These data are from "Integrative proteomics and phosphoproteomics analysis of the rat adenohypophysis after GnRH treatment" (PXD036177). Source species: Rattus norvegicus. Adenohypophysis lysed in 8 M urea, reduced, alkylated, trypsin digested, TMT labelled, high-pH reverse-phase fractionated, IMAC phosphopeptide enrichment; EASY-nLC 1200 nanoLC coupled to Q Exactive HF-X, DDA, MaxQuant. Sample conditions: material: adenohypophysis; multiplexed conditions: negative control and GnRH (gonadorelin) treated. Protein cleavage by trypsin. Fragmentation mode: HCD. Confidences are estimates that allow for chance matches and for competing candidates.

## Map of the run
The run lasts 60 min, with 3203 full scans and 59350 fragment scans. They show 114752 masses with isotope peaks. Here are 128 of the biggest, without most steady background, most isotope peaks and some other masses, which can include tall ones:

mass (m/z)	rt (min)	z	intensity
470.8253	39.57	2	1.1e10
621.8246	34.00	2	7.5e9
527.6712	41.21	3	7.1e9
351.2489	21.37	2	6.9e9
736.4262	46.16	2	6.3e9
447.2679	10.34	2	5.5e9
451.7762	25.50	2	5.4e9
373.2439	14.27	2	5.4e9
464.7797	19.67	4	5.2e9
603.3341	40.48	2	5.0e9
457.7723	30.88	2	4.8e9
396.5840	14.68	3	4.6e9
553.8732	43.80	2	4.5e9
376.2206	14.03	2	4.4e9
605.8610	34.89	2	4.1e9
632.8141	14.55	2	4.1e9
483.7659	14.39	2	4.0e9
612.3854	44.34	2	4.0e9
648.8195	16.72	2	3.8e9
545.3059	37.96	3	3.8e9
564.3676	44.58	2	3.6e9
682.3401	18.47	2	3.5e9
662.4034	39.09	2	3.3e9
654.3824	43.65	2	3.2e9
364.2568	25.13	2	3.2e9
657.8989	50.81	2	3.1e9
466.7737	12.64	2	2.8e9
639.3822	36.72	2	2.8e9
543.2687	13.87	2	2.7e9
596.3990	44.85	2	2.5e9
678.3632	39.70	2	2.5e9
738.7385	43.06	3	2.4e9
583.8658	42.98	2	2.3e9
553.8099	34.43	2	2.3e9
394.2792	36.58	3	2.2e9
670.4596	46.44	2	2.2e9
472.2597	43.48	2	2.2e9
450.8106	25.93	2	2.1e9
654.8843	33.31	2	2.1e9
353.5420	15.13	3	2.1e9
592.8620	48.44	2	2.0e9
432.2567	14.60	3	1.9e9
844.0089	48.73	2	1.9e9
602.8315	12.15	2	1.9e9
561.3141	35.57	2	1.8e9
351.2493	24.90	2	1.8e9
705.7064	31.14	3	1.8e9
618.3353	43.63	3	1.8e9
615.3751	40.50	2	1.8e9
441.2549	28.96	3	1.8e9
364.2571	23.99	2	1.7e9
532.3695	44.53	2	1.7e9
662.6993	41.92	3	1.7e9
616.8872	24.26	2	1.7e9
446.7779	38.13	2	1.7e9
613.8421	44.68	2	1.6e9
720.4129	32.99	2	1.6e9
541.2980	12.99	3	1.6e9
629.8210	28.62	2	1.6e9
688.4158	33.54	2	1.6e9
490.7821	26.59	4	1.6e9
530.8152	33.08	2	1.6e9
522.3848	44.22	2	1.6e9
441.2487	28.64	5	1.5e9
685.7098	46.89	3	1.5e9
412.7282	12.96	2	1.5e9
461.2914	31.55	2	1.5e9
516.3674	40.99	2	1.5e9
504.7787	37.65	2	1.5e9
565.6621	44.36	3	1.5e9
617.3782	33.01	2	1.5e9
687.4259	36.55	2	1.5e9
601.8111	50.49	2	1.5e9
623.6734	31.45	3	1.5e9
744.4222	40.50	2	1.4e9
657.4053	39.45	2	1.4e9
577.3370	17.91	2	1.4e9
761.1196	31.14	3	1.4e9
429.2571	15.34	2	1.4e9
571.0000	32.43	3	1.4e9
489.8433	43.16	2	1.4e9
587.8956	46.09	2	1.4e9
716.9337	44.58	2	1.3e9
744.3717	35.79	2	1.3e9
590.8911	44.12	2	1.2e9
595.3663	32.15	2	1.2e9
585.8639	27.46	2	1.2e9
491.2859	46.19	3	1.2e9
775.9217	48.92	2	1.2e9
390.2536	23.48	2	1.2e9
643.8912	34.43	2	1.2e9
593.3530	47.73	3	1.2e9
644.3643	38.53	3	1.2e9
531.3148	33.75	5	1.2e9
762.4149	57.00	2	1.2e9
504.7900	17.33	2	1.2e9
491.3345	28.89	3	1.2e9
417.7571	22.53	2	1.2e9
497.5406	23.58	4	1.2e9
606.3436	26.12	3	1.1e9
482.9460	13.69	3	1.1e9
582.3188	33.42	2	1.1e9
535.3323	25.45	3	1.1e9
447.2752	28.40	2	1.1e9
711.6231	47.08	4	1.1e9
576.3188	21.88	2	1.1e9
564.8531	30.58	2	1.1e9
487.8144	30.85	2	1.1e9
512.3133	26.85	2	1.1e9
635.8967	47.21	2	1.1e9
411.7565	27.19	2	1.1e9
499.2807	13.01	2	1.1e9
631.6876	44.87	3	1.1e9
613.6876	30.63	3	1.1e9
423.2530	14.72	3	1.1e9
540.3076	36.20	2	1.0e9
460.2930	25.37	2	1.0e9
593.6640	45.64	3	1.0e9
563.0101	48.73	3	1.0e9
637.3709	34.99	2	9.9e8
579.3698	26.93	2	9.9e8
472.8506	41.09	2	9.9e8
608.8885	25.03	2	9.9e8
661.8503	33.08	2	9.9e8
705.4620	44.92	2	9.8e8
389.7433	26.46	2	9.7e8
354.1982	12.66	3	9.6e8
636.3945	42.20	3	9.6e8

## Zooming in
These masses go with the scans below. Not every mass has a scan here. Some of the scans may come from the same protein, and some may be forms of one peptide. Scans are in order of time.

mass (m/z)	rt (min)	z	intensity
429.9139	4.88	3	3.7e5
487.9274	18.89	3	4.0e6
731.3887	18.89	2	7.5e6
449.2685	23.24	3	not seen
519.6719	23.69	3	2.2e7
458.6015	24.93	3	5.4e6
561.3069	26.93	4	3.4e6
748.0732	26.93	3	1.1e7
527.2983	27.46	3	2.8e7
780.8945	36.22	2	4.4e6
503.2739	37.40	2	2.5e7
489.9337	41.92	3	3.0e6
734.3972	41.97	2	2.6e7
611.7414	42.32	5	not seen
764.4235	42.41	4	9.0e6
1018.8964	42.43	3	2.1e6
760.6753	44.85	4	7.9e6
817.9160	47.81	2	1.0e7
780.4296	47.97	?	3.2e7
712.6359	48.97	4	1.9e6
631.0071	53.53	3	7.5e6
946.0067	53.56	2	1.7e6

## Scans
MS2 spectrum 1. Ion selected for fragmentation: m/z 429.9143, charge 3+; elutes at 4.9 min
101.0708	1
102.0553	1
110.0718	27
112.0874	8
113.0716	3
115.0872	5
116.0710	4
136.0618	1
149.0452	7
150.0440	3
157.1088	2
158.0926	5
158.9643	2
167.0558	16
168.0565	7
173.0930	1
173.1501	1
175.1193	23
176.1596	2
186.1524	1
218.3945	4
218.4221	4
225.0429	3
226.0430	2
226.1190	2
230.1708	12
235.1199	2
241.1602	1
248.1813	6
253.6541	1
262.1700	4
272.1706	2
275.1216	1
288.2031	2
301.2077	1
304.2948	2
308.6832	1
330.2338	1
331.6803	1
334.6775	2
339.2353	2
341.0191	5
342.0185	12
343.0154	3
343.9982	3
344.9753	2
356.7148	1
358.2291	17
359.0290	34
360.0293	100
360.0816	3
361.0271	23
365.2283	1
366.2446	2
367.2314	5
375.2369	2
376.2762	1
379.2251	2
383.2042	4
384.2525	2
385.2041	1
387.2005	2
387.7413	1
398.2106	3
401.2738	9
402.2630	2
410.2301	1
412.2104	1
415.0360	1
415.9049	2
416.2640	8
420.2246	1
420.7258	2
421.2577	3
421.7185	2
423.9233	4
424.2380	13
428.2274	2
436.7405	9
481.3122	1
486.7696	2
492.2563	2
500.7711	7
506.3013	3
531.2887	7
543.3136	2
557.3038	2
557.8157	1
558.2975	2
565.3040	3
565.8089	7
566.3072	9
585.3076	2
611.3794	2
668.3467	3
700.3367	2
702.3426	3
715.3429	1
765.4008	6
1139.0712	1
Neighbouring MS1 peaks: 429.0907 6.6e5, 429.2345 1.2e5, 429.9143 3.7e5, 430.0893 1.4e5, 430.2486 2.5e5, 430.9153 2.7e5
Top hit: [TMT6plex]-HRPHDQLR
Est. probability: 99%
Next best: none
Protein: Atrial natriuretic peptide receptor 2 (Npr2, P16067)
Peaks accounted for: 110.0718 = imm. H; 175.1193 = y1; 424.2380 = precursor-NH3+++; 230.1708 = cleaved tag; 436.7405 = b5++; 416.2640 = y3; 112.0874 = imm. R-NH3; 500.7711 = b6++; 531.2887 = y4; 765.4008 = y6; 158.0926 = y1-NH3; 367.2314 = b1; 262.1700 = b2++; 383.2042 = y6++; 506.3013 = b2-NH3; 668.3467 = y5; 428.2274 = b5-NH3++; 557.3038 = b7++; 339.2353 = a1; 492.2563 = b6-NH3++; 334.6775 = y5++; 157.1088 = y1-H2O; 379.2251 = b4++; 288.2031 = y2; 101.0708 = imm. Q; 253.6541 = b2-NH3++

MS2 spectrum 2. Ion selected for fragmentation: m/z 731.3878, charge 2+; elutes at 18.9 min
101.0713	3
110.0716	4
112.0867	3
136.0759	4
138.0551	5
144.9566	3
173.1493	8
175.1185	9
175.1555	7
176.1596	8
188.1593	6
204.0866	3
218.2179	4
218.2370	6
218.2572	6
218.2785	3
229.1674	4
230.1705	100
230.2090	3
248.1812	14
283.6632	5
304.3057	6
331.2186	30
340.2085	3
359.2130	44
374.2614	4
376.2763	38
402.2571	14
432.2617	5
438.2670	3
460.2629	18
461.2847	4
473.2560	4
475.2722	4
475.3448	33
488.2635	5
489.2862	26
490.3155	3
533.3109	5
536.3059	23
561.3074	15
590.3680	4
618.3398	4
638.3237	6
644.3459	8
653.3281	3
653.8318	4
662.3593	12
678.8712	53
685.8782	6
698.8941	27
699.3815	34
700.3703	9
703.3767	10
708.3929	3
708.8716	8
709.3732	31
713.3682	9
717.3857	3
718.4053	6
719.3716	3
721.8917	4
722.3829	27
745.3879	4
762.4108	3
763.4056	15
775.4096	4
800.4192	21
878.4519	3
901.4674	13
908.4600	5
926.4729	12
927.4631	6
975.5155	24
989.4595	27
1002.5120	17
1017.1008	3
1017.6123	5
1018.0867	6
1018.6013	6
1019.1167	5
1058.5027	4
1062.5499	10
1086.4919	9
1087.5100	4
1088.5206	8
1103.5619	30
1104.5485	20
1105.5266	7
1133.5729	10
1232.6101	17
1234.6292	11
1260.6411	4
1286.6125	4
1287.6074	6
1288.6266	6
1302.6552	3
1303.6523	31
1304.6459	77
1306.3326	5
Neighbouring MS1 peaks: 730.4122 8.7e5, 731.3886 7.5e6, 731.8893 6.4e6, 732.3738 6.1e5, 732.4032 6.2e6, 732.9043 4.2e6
Top hit: [TMT6plex]-ETTTTYC[Carbamidomethyl]K[TMT6plex]
Est. probability: 99%
Next best: none
Protein: Solute carrier family 25 member 3 (Tmpo, A0A8I6AFR4)
Peaks accounted for: 230.1705 = cleaved tag; 359.2130 = b1; 376.2763 = y1; 699.3815 = y3; 1103.5619 = y7; 331.2186 = a1; 722.3829 = precursor-H2O++; 536.3059 = y2; 800.4192 = y4; 460.2629 = b2; 1002.5120 = y6; 561.3074 = b3; 763.4056 = b5; 901.4674 = y5; 926.4729 = b6; 662.3593 = b4; 1086.4919 = b7; 644.3459 = b4-H2O; 908.4600 = b6-H2O; 533.3109 = a3; 432.2617 = a2; 745.3879 = b5-H2O; 1058.5027 = a7; 136.0759 = imm. Y

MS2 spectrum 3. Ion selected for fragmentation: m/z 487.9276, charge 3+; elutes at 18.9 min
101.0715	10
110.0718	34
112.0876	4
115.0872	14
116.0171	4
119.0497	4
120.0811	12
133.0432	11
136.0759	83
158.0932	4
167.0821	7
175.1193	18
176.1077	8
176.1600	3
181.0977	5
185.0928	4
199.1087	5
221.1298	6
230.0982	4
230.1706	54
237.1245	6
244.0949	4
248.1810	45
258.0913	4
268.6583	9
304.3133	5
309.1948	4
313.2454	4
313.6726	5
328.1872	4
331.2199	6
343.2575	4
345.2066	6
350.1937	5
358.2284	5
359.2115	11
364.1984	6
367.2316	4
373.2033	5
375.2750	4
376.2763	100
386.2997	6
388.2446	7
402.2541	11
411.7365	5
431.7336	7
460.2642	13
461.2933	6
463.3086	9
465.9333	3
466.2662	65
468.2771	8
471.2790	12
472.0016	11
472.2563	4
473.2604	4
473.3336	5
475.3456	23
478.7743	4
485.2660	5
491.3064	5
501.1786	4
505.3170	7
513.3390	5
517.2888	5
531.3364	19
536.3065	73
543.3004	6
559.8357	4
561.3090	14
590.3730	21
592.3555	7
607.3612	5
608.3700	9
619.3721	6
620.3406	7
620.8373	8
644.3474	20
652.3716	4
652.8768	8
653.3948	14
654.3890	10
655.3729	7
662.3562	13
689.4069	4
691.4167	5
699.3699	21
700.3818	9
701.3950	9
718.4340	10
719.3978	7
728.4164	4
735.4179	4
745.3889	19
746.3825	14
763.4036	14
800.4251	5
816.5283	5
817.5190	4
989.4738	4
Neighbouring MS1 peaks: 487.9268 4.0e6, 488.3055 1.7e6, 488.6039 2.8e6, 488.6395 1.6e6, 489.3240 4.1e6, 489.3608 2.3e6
Same neutral mass as scan 2, in a different charge state and at about the same time. The peaks in common include scan 2's b2, b3, b4, b5, y1, y2, y3 and y4.
Top hit: [TMT6plex]-ETTTTYC[Carbamidomethyl]K[TMT6plex]
Est. probability: 99%
Next best: none
Protein: Solute carrier family 25 member 3 (Tmpo, A0A8I6AFR4)
Peaks accounted for: 376.2763 = y1; 136.0759 = imm. Y; 536.3065 = y2; 230.1706 = cleaved tag; 699.3699 = y3; 644.3474 = b4-H2O; 745.3889 = b5-H2O; 763.4036 = b5; 561.3090 = b3; 662.3562 = b4; 460.2642 = b2; 359.2115 = b1; 133.0432 = imm. C(cam); 268.6583 = y2++; 331.2199 = a1; 543.3004 = b3-H2O; 800.4251 = y4

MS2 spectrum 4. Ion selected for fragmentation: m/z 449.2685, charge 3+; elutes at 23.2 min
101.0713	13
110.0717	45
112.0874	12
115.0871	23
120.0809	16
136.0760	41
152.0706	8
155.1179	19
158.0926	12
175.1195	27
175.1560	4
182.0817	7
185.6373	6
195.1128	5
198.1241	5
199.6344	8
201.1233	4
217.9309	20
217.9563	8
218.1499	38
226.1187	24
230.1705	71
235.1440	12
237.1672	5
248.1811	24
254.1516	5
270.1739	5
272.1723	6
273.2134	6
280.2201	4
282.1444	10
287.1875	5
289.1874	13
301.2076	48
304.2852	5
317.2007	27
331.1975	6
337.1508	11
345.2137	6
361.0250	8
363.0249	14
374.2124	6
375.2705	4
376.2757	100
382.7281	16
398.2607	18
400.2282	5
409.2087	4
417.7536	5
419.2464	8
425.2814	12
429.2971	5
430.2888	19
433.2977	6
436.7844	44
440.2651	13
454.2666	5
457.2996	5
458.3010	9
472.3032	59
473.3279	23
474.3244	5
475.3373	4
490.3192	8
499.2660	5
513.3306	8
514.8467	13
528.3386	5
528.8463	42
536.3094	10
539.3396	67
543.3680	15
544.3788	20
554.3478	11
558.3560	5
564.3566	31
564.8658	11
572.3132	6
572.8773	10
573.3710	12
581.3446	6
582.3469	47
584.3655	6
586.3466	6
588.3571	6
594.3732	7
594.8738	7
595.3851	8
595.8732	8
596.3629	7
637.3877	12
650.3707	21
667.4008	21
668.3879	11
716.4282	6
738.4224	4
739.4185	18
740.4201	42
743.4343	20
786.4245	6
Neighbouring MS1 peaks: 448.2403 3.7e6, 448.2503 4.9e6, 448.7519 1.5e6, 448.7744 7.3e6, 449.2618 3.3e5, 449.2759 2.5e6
Top hit: [TMT6plex]-APPSPQYK[TMT6plex]
Est. probability: 99%
Next best: none
Protein: gamma-glutamylcyclotransferase (Ggct, D3ZPV8)
Peaks accounted for: 376.2757 = y1; 230.1705 = cleaved tag; 539.3396 = y2; 301.2076 = b1; 582.3469 = b4; 136.0760 = imm. Y; 650.3707 = y3-NH3; 667.4008 = y3; 398.2607 = b2; 382.7281 = y4++; 101.0713 = imm. Q; 554.3478 = a4; 282.1444 = int PPS; 374.2124 = y4-NH3++; 273.2134 = a1; 270.1739 = y2++

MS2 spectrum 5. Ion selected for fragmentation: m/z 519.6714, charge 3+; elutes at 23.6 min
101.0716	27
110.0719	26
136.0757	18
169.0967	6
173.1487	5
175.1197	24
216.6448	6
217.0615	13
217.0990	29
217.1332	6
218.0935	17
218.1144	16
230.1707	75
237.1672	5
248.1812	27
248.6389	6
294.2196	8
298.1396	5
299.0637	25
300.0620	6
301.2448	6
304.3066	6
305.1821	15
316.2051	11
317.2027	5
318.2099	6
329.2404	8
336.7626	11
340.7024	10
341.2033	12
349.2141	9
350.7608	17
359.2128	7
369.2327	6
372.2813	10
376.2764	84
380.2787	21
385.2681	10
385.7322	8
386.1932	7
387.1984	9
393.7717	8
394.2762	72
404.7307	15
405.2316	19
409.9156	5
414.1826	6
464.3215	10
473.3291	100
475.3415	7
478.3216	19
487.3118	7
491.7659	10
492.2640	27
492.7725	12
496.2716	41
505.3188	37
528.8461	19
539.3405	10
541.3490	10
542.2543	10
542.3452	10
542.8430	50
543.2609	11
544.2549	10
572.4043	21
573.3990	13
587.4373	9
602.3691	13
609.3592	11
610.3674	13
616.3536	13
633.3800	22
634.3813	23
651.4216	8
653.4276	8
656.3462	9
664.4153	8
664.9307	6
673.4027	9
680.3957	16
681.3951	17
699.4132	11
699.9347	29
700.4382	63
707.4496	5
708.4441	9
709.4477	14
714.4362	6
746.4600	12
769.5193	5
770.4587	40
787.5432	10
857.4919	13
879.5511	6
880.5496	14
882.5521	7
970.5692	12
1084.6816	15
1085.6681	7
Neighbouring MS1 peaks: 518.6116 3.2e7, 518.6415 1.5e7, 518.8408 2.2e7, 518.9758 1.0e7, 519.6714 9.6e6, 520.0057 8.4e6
Top hit: [TMT6plex]-K[TMT6plex]LSPAEPK[TMT6plex]
Est. probability: 99%
Next best: none
Protein: Secretory carrier-associated membrane protein (Scamp3, E9PTW1)
Peaks accounted for: 473.3291 = y2; 376.2764 = y1; 230.1707 = cleaved tag; 394.2762 = b3++; 542.8430 = b6++; 770.4587 = y5; 478.3216 = b5++; 350.7608 = b2++; 1084.6816 = b6; 602.3691 = y3; 857.4919 = y6; 970.5692 = y7; 787.5432 = b3; 385.2681 = b3-H2O++; 673.4027 = y4; 587.4373 = b1; 294.2196 = b1++; 385.7322 = y5++; 237.1672 = y2++; 298.1396 = int PAE; 769.5193 = b3-H2O

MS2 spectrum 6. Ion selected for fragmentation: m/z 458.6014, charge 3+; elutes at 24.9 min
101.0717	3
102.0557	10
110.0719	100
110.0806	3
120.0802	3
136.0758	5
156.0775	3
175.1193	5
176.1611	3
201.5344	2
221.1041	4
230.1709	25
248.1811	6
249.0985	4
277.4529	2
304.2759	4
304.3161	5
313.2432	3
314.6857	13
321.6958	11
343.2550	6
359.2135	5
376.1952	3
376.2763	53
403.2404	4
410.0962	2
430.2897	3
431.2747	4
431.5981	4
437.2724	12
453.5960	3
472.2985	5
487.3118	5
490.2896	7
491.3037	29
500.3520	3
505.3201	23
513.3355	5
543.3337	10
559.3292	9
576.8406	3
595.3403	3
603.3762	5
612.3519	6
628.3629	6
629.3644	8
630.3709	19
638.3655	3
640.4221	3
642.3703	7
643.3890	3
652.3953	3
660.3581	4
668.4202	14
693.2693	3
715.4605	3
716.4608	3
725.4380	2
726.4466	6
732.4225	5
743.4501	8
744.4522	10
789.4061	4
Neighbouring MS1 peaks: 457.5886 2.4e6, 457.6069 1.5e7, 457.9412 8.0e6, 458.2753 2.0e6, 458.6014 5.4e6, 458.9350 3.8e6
Top hit: [TMT6plex]-LM[Oxidation]LEHEK[TMT6plex]
Est. probability: 99%
Next best: none
Protein: LIM domain 7 (Lmo7, A0ABK0LP56)
Peaks accounted for: 110.0719 = imm. H; 376.2763 = y1; 230.1709 = cleaved tag; 505.3201 = y2; 668.4202 = b4-CH4SO; 437.2724 = precursor-CH4SO+++; 321.6958 = y3++; 102.0557 = imm. E; 490.2896 = b2; 642.3703 = y3; 343.2550 = b1; 732.4225 = b4; 603.3762 = b3; 487.3118 = y2-H2O

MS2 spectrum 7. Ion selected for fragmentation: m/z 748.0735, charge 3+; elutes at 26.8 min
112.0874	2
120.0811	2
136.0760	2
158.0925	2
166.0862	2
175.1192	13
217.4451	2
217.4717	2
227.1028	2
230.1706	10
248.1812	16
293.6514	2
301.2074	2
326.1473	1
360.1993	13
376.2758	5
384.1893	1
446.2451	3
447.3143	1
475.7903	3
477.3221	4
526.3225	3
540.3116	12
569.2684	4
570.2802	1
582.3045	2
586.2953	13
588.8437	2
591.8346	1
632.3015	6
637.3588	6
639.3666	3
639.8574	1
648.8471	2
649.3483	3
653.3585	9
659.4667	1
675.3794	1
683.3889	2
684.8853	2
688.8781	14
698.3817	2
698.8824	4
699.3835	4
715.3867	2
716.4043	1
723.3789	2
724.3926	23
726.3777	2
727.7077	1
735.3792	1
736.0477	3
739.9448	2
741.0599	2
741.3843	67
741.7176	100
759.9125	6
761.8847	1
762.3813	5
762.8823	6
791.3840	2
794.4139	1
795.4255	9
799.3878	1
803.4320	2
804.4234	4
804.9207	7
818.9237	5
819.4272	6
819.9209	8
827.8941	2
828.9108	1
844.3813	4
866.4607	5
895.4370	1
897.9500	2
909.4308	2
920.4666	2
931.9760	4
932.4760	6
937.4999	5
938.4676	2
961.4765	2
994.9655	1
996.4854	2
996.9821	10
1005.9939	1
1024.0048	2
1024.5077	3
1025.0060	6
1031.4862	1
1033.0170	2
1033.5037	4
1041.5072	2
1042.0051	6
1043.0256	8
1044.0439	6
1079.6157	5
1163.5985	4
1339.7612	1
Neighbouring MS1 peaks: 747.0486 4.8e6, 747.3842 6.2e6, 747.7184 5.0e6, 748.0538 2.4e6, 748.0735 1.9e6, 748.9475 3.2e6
Top hit: [TMT6plex]-K[TMT6plex]FSEEPEAAASC[Carbamidomethyl]TK[TMT6plex]
Est. probability: 99%
Next best: none
Protein: Nucleolar protein 56 (Nop56, F7FCF9)
Peaks accounted for: 724.3926 = y4; 688.8781 = b8++; 540.3116 = b5++; 230.1706 = cleaved tag; 795.4255 = y5; 653.3585 = b7++; 759.9125 = b10++; 637.3588 = y3; 866.4607 = y6; 376.2758 = y1; 937.4999 = y7; 1079.6157 = b5; 477.3221 = y2; 1163.5985 = y9; 475.7903 = b4++; 588.8437 = b6++; 715.3867 = b9-H2O++; 803.4320 = b11++; 120.0811 = imm. F; 582.3045 = y9++; 920.4666 = y7-NH3

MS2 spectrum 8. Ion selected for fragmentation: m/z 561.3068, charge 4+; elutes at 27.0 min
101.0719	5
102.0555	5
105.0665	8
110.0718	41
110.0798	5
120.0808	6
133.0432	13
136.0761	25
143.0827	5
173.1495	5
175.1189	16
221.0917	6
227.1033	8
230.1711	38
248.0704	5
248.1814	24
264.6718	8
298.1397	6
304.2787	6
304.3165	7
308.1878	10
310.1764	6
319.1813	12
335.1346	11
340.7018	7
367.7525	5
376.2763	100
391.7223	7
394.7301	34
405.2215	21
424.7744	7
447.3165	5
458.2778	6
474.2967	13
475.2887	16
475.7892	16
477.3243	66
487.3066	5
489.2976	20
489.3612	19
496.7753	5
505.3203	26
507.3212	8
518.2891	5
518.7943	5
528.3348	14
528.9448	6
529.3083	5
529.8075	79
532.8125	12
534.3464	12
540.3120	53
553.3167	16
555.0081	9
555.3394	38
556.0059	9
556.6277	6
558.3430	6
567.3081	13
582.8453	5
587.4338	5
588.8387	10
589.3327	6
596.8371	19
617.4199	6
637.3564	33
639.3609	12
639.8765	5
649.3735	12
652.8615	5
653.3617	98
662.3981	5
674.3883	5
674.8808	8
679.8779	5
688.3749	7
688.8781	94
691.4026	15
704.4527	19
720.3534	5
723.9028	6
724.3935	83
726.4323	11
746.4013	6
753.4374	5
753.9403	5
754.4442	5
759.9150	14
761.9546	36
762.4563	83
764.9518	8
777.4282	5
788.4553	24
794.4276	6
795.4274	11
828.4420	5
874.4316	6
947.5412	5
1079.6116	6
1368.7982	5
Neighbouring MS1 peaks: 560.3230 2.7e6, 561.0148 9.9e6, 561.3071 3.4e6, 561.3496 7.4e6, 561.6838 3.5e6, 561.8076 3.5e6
The same neutral mass as scan 7, at another charge and at about the same time. Shared peaks include that scan's b7++, b8++, b10++, y1, y2, y3, y4 and y5.
Top hit: [TMT6plex]-K[TMT6plex]FSEEPEAAASC[Carbamidomethyl]TK[TMT6plex]
Est. probability: 99%
Next best: none
Protein: Nucleolar protein 56 (Nop56, F7FCF9)
Peaks accounted for: 376.2763 = y1; 653.3617 = b7++; 688.8781 = b8++; 724.3935 = y4; 477.3243 = y2; 540.3120 = b5++; 230.1711 = cleaved tag; 637.3564 = y3; 475.7892 = b4++; 759.9150 = b10++; 133.0432 = imm. C(cam); 319.1813 = y3++; 795.4274 = y5; 588.8387 = b6++; 794.4276 = b11-H2O++; 1079.6116 = b5; 310.1764 = y3-H2O++; 120.0808 = imm. F; 298.1397 = int PEA; 367.7525 = b2++; 679.8779 = b8-H2O++; 102.0555 = imm. E; 587.4338 = b1

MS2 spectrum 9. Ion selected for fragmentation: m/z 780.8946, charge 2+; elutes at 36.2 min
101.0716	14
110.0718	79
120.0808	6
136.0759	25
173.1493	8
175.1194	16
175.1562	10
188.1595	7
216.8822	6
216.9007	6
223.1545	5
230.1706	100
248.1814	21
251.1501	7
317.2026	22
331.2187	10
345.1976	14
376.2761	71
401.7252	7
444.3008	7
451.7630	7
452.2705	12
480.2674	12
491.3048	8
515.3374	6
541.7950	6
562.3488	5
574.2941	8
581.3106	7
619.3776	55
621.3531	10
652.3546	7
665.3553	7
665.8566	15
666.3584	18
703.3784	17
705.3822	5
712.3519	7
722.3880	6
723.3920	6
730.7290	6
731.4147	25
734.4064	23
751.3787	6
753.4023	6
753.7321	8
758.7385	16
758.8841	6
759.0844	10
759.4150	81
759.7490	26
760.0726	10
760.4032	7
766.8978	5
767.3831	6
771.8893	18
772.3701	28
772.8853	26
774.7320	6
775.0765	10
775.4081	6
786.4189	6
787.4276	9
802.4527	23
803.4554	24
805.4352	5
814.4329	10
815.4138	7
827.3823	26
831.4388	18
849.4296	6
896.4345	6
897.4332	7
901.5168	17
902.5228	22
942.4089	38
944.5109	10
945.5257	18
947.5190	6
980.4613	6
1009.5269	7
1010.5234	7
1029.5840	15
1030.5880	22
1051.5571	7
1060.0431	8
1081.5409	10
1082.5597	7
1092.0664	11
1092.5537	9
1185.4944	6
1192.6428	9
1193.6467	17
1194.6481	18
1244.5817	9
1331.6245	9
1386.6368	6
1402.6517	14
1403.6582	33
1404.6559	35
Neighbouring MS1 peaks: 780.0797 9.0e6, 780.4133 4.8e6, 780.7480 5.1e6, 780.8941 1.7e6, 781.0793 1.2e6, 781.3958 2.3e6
Top hit: [TMT6plex]-SYTMDDGWK[TMT6plex]
Est. probability: 99%
Next best: none
Protein: LIM domain 7 (Lmo7, A0ABK0LP56)
Peaks accounted for: 230.1706 = cleaved tag; 376.2761 = y1; 619.3776 = y3; 942.4089 = b6; 772.3701 = precursor-NH3++; 827.3823 = b5; 136.0759 = imm. Y; 734.4064 = y4; 317.2026 = b1; 771.8893 = precursor-H2O++; 452.2705 = a2; 480.2674 = b2; 1244.5817 = y8; 581.3106 = b3; 712.3519 = b4; 849.4296 = y5; 1185.4944 = b8; 980.4613 = y6; 562.3488 = y2
Likely interfering peptide: [TMT6plex]-TLATDAVQYHLQM[Oxidation]EDK[TMT6plex] [z=3] - 444.3008 = b2; 491.3048 = y2; 515.3374 = b3; 731.4147 = b5; 767.3831 = y4; 802.4527 = b6; 901.5168 = b7; 1029.5840 = b8; 1192.6428 = b9

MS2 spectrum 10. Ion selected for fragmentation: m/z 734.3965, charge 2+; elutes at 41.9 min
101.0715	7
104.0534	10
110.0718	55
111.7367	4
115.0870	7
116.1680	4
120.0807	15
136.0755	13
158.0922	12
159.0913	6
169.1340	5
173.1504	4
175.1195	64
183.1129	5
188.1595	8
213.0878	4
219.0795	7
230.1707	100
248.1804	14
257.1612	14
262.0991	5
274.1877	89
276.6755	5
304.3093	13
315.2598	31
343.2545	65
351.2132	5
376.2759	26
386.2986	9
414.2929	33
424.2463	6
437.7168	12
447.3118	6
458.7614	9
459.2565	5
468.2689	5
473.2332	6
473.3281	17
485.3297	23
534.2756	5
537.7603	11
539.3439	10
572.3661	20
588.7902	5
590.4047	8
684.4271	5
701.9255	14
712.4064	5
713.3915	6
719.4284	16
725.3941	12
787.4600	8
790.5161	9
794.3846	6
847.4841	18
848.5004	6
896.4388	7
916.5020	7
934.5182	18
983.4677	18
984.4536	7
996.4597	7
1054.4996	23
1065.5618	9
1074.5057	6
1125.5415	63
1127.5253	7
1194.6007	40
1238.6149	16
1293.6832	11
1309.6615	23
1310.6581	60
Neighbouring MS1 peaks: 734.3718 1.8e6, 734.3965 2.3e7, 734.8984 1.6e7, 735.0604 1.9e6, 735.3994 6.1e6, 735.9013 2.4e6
Top hit: [TMT6plex]-LAASFQSMEVR
Est. probability: 99%
Next best: none
Protein: Ras-related GTP-binding protein A (Rraga, Q63486) (or a close relative)
Peaks accounted for: 230.1707 = cleaved tag; 274.1877 = y2; 343.2545 = b1; 175.1195 = y1; 1125.5415 = y10; 1194.6007 = b9; 414.2929 = b2; 315.2598 = a1; 1054.4996 = y9; 485.3297 = b3; 572.3661 = b4; 934.5182 = b7; 983.4677 = y8; 847.4841 = b6; 719.4284 = b5; 120.0807 = imm. F; 257.1612 = y2-NH3; 725.3941 = precursor-H2O++; 158.0922 = y1-NH3; 1293.6832 = b10; 104.0534 = imm. M; 1065.5618 = b8; 386.2986 = a2; 916.5020 = b7-H2O; 896.4388 = y7; 101.0715 = imm. Q; 219.0795 = int SM; 534.2756 = y4

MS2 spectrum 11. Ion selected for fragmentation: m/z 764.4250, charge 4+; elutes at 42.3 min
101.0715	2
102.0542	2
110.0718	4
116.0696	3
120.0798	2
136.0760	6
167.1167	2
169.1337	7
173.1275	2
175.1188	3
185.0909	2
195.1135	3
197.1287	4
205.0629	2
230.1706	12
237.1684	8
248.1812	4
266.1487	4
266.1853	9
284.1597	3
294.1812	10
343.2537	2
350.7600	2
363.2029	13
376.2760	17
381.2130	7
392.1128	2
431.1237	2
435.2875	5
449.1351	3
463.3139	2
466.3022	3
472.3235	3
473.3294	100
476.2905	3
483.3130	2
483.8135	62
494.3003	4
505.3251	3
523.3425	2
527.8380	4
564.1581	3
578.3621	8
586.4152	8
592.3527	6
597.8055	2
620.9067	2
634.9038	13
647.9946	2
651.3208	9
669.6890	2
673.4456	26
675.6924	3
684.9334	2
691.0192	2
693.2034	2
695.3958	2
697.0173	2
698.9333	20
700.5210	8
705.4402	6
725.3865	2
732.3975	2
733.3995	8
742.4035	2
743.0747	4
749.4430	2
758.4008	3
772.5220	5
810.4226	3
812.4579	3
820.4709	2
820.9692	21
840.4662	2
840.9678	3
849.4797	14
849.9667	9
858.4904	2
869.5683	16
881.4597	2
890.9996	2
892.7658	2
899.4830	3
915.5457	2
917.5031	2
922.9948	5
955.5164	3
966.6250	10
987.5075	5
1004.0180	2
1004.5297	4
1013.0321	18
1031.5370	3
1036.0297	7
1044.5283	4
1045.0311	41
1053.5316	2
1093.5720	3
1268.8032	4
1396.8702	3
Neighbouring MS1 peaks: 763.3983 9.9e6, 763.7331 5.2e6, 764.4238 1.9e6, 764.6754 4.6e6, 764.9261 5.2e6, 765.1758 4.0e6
Top hit: [TMT6plex]-LK[TMT6plex]PQETLQEN[Deamidated]GM[Oxidation]EDPPVSLPK[TMT6plex]
Est. probability: 95%
Next best: none
Protein: Nucleolar protein 56 (Nop56, F7FCF9)
Peaks accounted for: 473.3294 = y2; 483.8135 = y7++; 1045.0311 = b14++; 673.4456 = y4; 820.9692 = b10++; 698.9333 = b8++; 376.2760 = y1; 869.5683 = y6; 849.4797 = b11++; 634.9038 = b7++; 230.1706 = cleaved tag; 294.1812 = int PPV; 966.6250 = y7; 586.4152 = y3; 578.3621 = b6++; 237.1684 = y2++; 169.1337 = int PV-CO; 381.2130 = int PPVS; 1036.0297 = b14-H2O++; 772.5220 = y5; 435.2875 = y6++; 922.9948 = b12++; 527.8380 = b5++; 197.1287 = int PV; 494.3003 = int PPVSL; 266.1487 = int PVS-H2O; 1268.8032 = b7; 284.1597 = int PVS; 449.1351 = int EN[Deamidated]GM[Oxidation]; 840.9678 = b11-NH3++; 1396.8702 = b8; 812.4579 = b10-NH3++; 195.1135 = int PP; 392.1128 = int M[Oxidation]ED; 101.0715 = imm. Q; 343.2537 = b1; 167.1167 = int PP-CO; 840.4662 = b11-H2O++; 205.0629 = int GM[Oxidation]; 350.7600 = b2++; 102.0542 = imm. E; 463.3139 = b4++

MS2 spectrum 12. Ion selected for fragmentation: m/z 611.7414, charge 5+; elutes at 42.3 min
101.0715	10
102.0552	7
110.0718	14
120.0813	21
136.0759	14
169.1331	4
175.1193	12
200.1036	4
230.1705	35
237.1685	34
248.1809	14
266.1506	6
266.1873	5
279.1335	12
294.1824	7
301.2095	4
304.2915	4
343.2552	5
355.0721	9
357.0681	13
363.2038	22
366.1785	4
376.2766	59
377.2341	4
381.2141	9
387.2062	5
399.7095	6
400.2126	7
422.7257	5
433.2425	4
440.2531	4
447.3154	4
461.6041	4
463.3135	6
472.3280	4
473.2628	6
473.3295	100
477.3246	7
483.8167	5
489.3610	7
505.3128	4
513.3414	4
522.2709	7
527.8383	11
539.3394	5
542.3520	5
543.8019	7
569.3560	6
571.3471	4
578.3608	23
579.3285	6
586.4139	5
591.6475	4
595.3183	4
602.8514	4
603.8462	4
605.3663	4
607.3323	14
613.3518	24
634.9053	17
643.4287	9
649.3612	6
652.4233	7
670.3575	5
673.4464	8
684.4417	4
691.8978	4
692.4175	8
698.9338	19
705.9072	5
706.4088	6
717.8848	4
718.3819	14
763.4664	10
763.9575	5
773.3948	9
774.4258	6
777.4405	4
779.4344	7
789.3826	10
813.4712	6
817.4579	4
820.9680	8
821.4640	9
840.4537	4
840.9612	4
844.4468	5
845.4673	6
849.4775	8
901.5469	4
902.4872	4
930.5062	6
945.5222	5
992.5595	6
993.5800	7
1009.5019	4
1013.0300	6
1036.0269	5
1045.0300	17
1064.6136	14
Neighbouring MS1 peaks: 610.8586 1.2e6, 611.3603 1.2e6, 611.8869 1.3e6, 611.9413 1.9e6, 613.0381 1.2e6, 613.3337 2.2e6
The same neutral mass as scan 11, at another charge and at about the same time. Recurring here: scan 11's b11++, b14++, y1, y2, y2++, y3, y4 and y7++.
Top hit: [TMT6plex]-LK[TMT6plex]PQETLQEN[Deamidated]GM[Oxidation]EDPPVSLPK[TMT6plex]
Est. probability: 95%
Next best: none
Protein: Nucleolar protein 56 (Nop56, F7FCF9)
Peaks accounted for: 473.3295 = y2; 376.2766 = y1; 230.1705 = cleaved tag; 237.1685 = y2++; 578.3608 = b6++; 698.9338 = b8++; 634.9053 = b7++; 1045.0300 = b14++; 1064.6136 = y8-NH3; 527.8383 = b5++; 101.0715 = imm. Q; 821.4640 = b10++ iso1; 381.2141 = int PPVS; 820.9680 = b10++; 849.4775 = b11++; 673.4464 = y4; 294.1824 = int PPV; 102.0552 = imm. E; 463.3135 = b4++; 569.3560 = b6-H2O++; 670.3575 = y10-H2O++; 1036.0269 = b14-H2O++; 483.8167 = y7++; 343.2552 = b1; 586.4139 = y3; 840.9612 = b11-NH3++

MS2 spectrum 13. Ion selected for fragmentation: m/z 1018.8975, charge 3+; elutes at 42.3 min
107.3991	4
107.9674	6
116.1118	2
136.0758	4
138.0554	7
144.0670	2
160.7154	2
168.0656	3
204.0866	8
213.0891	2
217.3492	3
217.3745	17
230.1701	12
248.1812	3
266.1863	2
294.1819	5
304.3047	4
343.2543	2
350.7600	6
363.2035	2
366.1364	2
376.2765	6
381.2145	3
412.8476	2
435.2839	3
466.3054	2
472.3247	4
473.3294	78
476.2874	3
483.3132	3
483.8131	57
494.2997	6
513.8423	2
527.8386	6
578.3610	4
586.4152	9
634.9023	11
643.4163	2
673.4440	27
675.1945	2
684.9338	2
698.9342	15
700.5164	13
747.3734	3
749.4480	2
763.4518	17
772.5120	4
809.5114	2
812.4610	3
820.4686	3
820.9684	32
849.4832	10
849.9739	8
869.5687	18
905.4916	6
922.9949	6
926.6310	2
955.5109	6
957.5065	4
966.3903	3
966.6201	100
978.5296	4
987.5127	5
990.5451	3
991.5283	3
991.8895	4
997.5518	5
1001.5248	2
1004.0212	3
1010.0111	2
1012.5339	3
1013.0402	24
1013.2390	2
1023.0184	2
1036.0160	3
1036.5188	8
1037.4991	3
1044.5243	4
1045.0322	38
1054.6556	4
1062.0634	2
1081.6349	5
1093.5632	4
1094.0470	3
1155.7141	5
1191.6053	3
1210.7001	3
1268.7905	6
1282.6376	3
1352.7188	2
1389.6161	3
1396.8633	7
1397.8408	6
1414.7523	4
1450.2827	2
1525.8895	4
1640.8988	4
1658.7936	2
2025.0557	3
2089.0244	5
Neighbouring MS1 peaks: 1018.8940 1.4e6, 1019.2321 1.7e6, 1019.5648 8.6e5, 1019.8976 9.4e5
The same neutral mass as scan 12, at another charge and at about the same time. Recurring here: that scan's b10++, b11++, b14++, y1, y2, y3, y4 and y7++.
Top hit: [TMT6plex]-LK[TMT6plex]PQETLQEN[Deamidated]GM[Oxidation]EDPPVSLPK[TMT6plex]
Est. probability: 99%
Next best: none
Protein: Nucleolar protein 56 (Nop56, F7FCF9)
Peaks accounted for: 966.6201 = y7; 473.3294 = y2; 483.8131 = y7++; 1045.0322 = b14++; 820.9684 = b10++; 673.4440 = y4; 869.5687 = y6; 763.4518 = b9++; 698.9342 = b8++; 700.5164 = b2; 230.1701 = cleaved tag; 634.9023 = b7++; 849.4832 = b11++; 586.4152 = y3; 1036.5188 = b14-NH3++; 1396.8633 = b8; 1268.7905 = b7; 922.9949 = b12++; 527.8386 = b5++; 376.2765 = y1; 494.2997 = int PPVSL; 350.7600 = b2++; 1081.6349 = y8; 987.5127 = b13++; 2089.0244 = b14; 294.1819 = int PPV; 1155.7141 = b6; 1414.7523 = y11; 1525.8895 = b9; 772.5120 = y5; 978.5296 = b13-H2O++; 1640.8988 = b10; 1054.6556 = b5; 578.3610 = b6++; 1093.5632 = b15++; 435.2839 = y6++; 381.2145 = int PPVS; 812.4610 = b10-NH3++; 2025.0557 = b14-CH4SO; 1210.7001 = y9; 1036.0160 = b14-H2O++; 1191.6053 = b17++; 1658.7936 = y13; 343.2543 = b1; 213.0891 = int DP

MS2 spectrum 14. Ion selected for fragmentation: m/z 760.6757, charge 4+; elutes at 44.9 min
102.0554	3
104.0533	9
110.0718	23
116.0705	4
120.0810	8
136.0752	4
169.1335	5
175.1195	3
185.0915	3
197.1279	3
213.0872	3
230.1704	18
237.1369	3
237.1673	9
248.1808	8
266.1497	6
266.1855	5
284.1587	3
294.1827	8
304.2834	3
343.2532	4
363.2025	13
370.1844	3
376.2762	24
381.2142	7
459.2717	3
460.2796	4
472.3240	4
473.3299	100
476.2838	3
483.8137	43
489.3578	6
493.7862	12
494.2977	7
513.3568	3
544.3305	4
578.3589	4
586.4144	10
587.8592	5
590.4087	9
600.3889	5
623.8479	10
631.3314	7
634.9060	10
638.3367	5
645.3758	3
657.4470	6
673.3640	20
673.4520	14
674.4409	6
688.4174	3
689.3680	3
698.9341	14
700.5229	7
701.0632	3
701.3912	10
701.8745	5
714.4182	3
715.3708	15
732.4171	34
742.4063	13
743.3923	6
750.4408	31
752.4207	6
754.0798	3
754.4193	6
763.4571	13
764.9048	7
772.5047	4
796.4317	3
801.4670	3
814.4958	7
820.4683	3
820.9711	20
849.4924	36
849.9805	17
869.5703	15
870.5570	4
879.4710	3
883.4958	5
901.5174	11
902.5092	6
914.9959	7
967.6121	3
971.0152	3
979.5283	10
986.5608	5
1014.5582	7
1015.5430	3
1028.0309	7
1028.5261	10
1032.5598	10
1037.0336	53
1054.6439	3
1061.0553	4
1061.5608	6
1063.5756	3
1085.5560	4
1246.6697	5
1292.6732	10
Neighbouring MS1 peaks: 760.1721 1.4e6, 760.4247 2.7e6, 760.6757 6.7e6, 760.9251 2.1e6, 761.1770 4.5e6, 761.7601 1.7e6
Top hit: [TMT6plex]-LK[TMT6plex]PQETLQEN[Deamidated]GMEDPPVSLPK[TMT6plex] with an M+1 precursor
Est. probability: 90%
Next best: none
Protein: Nucleolar protein 56 (Nop56, F7FCF9)
Peaks accounted for: 473.3299 = y2; 1037.0336 = b14++; 483.8137 = y7++; 849.4924 = b11++; 376.2762 = y1; 820.9711 = b10++; 230.1704 = cleaved tag; 869.5703 = y6; 698.9341 = b8++; 673.4520 = y4; 763.4571 = b9++; 586.4144 = y3; 1028.5261 = b14-NH3++; 634.9060 = b7++; 979.5283 = b13++; 237.1673 = y2++; 104.0533 = imm. M; 294.1827 = int PPV; 700.5229 = b2; 914.9959 = b12++; 494.2977 = int PPVSL; 1028.0309 = b14-H2O++; 381.2142 = int PPVS; 266.1497 = int PVS-H2O; 169.1335 = int PV-CO; 578.3589 = b6++; 772.5047 = y5; 1085.5560 = b15++; 343.2532 = b1; 971.0152 = b13-NH3++; 284.1587 = int PVS; 213.0872 = int DP; 185.0915 = int DP-CO; 197.1279 = int PV; 102.0554 = imm. E

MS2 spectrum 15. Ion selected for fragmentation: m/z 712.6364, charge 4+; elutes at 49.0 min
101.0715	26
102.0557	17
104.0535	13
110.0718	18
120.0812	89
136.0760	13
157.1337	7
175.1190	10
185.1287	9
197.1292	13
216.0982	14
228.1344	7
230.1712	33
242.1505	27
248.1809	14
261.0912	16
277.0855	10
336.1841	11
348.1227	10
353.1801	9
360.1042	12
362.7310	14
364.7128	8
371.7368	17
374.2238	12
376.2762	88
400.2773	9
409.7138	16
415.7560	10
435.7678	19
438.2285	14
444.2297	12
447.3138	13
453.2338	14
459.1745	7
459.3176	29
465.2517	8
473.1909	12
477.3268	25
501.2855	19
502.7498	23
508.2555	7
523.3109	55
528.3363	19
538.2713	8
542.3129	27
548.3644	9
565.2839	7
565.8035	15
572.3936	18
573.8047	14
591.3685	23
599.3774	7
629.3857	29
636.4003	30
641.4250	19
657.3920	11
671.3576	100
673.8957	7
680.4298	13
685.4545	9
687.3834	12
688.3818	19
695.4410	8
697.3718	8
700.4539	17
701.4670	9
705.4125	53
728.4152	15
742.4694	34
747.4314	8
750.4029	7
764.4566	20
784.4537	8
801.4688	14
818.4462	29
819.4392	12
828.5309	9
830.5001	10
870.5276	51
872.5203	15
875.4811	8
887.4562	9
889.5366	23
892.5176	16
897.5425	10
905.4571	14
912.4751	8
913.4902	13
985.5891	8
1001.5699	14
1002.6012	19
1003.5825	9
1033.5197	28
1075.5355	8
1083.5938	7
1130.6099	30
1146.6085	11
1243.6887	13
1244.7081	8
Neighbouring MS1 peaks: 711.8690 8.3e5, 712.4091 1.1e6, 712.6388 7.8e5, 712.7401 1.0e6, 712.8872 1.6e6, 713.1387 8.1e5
Top hit: [TMT6plex]-GSPAEFSQLQVDDEILAINNTK[TMT6plex]
Est. probability: 99%
Next best: none
Protein: LIM domain 7 (Lmo7, A0ABK0LP56)
Peaks accounted for: 671.3576 = b5; 120.0812 = imm. F; 376.2762 = y1; 705.4125 = y4; 230.1712 = cleaved tag; 459.3176 = y2-H2O; 1033.5197 = b8; 542.3129 = b4; 101.0715 = imm. Q; 477.3268 = y2; 889.5366 = y6; 591.3685 = y3; 1002.6012 = y7; 688.3818 = y4-NH3; 102.0557 = imm. E; 872.5203 = y6-NH3; 905.4571 = b7; 801.4688 = y5-NH3; 360.1042 = int DDE; 374.2238 = b2; 473.1909 = int DDEI; 1146.6085 = b9; 887.4562 = b7-H2O; 985.5891 = y7-NH3; 459.1745 = int VDDE

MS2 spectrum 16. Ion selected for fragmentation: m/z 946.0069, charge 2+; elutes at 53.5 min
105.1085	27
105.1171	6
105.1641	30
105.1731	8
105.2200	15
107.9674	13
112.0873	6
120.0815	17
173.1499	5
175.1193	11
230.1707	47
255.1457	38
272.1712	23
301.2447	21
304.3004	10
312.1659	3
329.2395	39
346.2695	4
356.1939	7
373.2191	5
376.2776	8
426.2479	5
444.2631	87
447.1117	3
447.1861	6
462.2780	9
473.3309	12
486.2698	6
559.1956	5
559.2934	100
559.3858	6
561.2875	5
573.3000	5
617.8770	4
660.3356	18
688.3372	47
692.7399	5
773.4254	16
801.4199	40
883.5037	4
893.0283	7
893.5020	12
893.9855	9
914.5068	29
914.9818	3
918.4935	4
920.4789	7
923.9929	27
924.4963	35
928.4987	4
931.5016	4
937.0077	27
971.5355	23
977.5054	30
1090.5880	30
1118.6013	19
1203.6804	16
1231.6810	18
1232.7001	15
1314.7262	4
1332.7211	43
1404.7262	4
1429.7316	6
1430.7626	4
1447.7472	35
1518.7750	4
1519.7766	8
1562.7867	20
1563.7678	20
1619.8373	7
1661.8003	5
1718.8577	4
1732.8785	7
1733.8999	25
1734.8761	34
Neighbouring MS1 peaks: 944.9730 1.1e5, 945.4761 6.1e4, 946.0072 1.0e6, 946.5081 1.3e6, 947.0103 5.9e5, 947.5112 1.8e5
Top hit: [TMT6plex]-VDDEILGFISEATPR
Est. probability: 99%
Next best: none
Protein: Solute carrier family 25 member 3 (Tmpo, A0A8I6AFR4)
Peaks accounted for: 559.2934 = b3; 444.2631 = b2; 688.3372 = b4; 230.1707 = cleaved tag; 1332.7211 = y12; 801.4199 = b5; 329.2395 = b1; 255.1457 = y2-NH3; 1447.7472 = b11; 977.5054 = y9; 1090.5880 = y10; 914.5068 = b6; 937.0077 = precursor-H2O++; 971.5355 = b7; 272.1712 = y2; 301.2447 = a1; 1562.7867 = y14; 1118.6013 = b8; 660.3356 = y6; 1231.6810 = b9; 120.0815 = imm. F; 1203.6804 = y11; 773.4254 = y7; 175.1193 = y1; 1619.8373 = b13; 920.4789 = y8; 356.1939 = y3-NH3; 1429.7316 = b11-H2O; 112.0873 = imm. R-NH3; 426.2479 = b2-H2O; 573.3000 = y5; 373.2191 = y3; 1518.7750 = b12; 1314.7262 = y12-H2O

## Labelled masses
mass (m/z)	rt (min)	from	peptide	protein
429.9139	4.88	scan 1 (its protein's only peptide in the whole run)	[TMT6plex]-HRPHDQLR	Npr2 (rests on one peptide)
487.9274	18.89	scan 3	[TMT6plex]-ETTTTYC[Carbamidomethyl]K[TMT6plex]	Tmpo
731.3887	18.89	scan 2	[TMT6plex]-ETTTTYC[Carbamidomethyl]K[TMT6plex]	Tmpo
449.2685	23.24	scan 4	[TMT6plex]-APPSPQYK[TMT6plex]	Ggct
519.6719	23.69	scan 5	[TMT6plex]-K[TMT6plex]LSPAEPK[TMT6plex]	Scamp3
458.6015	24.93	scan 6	[TMT6plex]-LM[Oxidation]LEHEK[TMT6plex]	Lmo7
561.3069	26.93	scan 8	[TMT6plex]-K[TMT6plex]FSEEPEAAASC[Carbamidomethyl]TK[TMT6plex]	Nop56
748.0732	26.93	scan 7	[TMT6plex]-K[TMT6plex]FSEEPEAAASC[Carbamidomethyl]TK[TMT6plex]	Nop56
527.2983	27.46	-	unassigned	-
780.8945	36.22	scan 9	[TMT6plex]-SYTMDDGWK[TMT6plex]	Lmo7
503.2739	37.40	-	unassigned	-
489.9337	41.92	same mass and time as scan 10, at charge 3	[TMT6plex]-LAASFQSMEVR	Rraga (or a close relative)
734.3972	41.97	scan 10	[TMT6plex]-LAASFQSMEVR	Rraga (or a close relative)
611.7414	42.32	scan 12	[TMT6plex]-LK[TMT6plex]PQETLQEN[Deamidated]GM[Oxidation]EDPPVSLPK[TMT6plex]	Nop56
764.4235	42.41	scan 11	[TMT6plex]-LK[TMT6plex]PQETLQEN[Deamidated]GM[Oxidation]EDPPVSLPK[TMT6plex]	Nop56
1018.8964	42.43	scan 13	[TMT6plex]-LK[TMT6plex]PQETLQEN[Deamidated]GM[Oxidation]EDPPVSLPK[TMT6plex]	Nop56
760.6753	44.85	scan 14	[TMT6plex]-LK[TMT6plex]PQETLQEN[Deamidated]GMEDPPVSLPK[TMT6plex] with an M+1 precursor	Nop56
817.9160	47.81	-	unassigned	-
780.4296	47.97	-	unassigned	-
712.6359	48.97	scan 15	[TMT6plex]-GSPAEFSQLQVDDEILAINNTK[TMT6plex]	Lmo7
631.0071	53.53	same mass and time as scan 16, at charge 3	[TMT6plex]-VDDEILGFISEATPR	Tmpo
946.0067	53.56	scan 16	[TMT6plex]-VDDEILGFISEATPR	Tmpo

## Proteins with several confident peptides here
- Scans 2, 3 and 16: 2 peptides of Solute carrier family 25 member 3 (Tmpo, A0A8I6AFR4). These scans cover residues 314-321 and 534-548 of its 692 residues.
- Scans 6, 9 and 15: 3 peptides of LIM domain 7 (Lmo7, A0ABK0LP56). These scans cover residues 957-965, 1101-1122 and 1369-1375 of its 1729 residues.
- Scans 7, 8, 11, 12, 13 and 14: 2 peptides of Nucleolar protein 56 (Nop56, F7FCF9). These scans cover residues 483-503 and 559-572 of its 588 residues.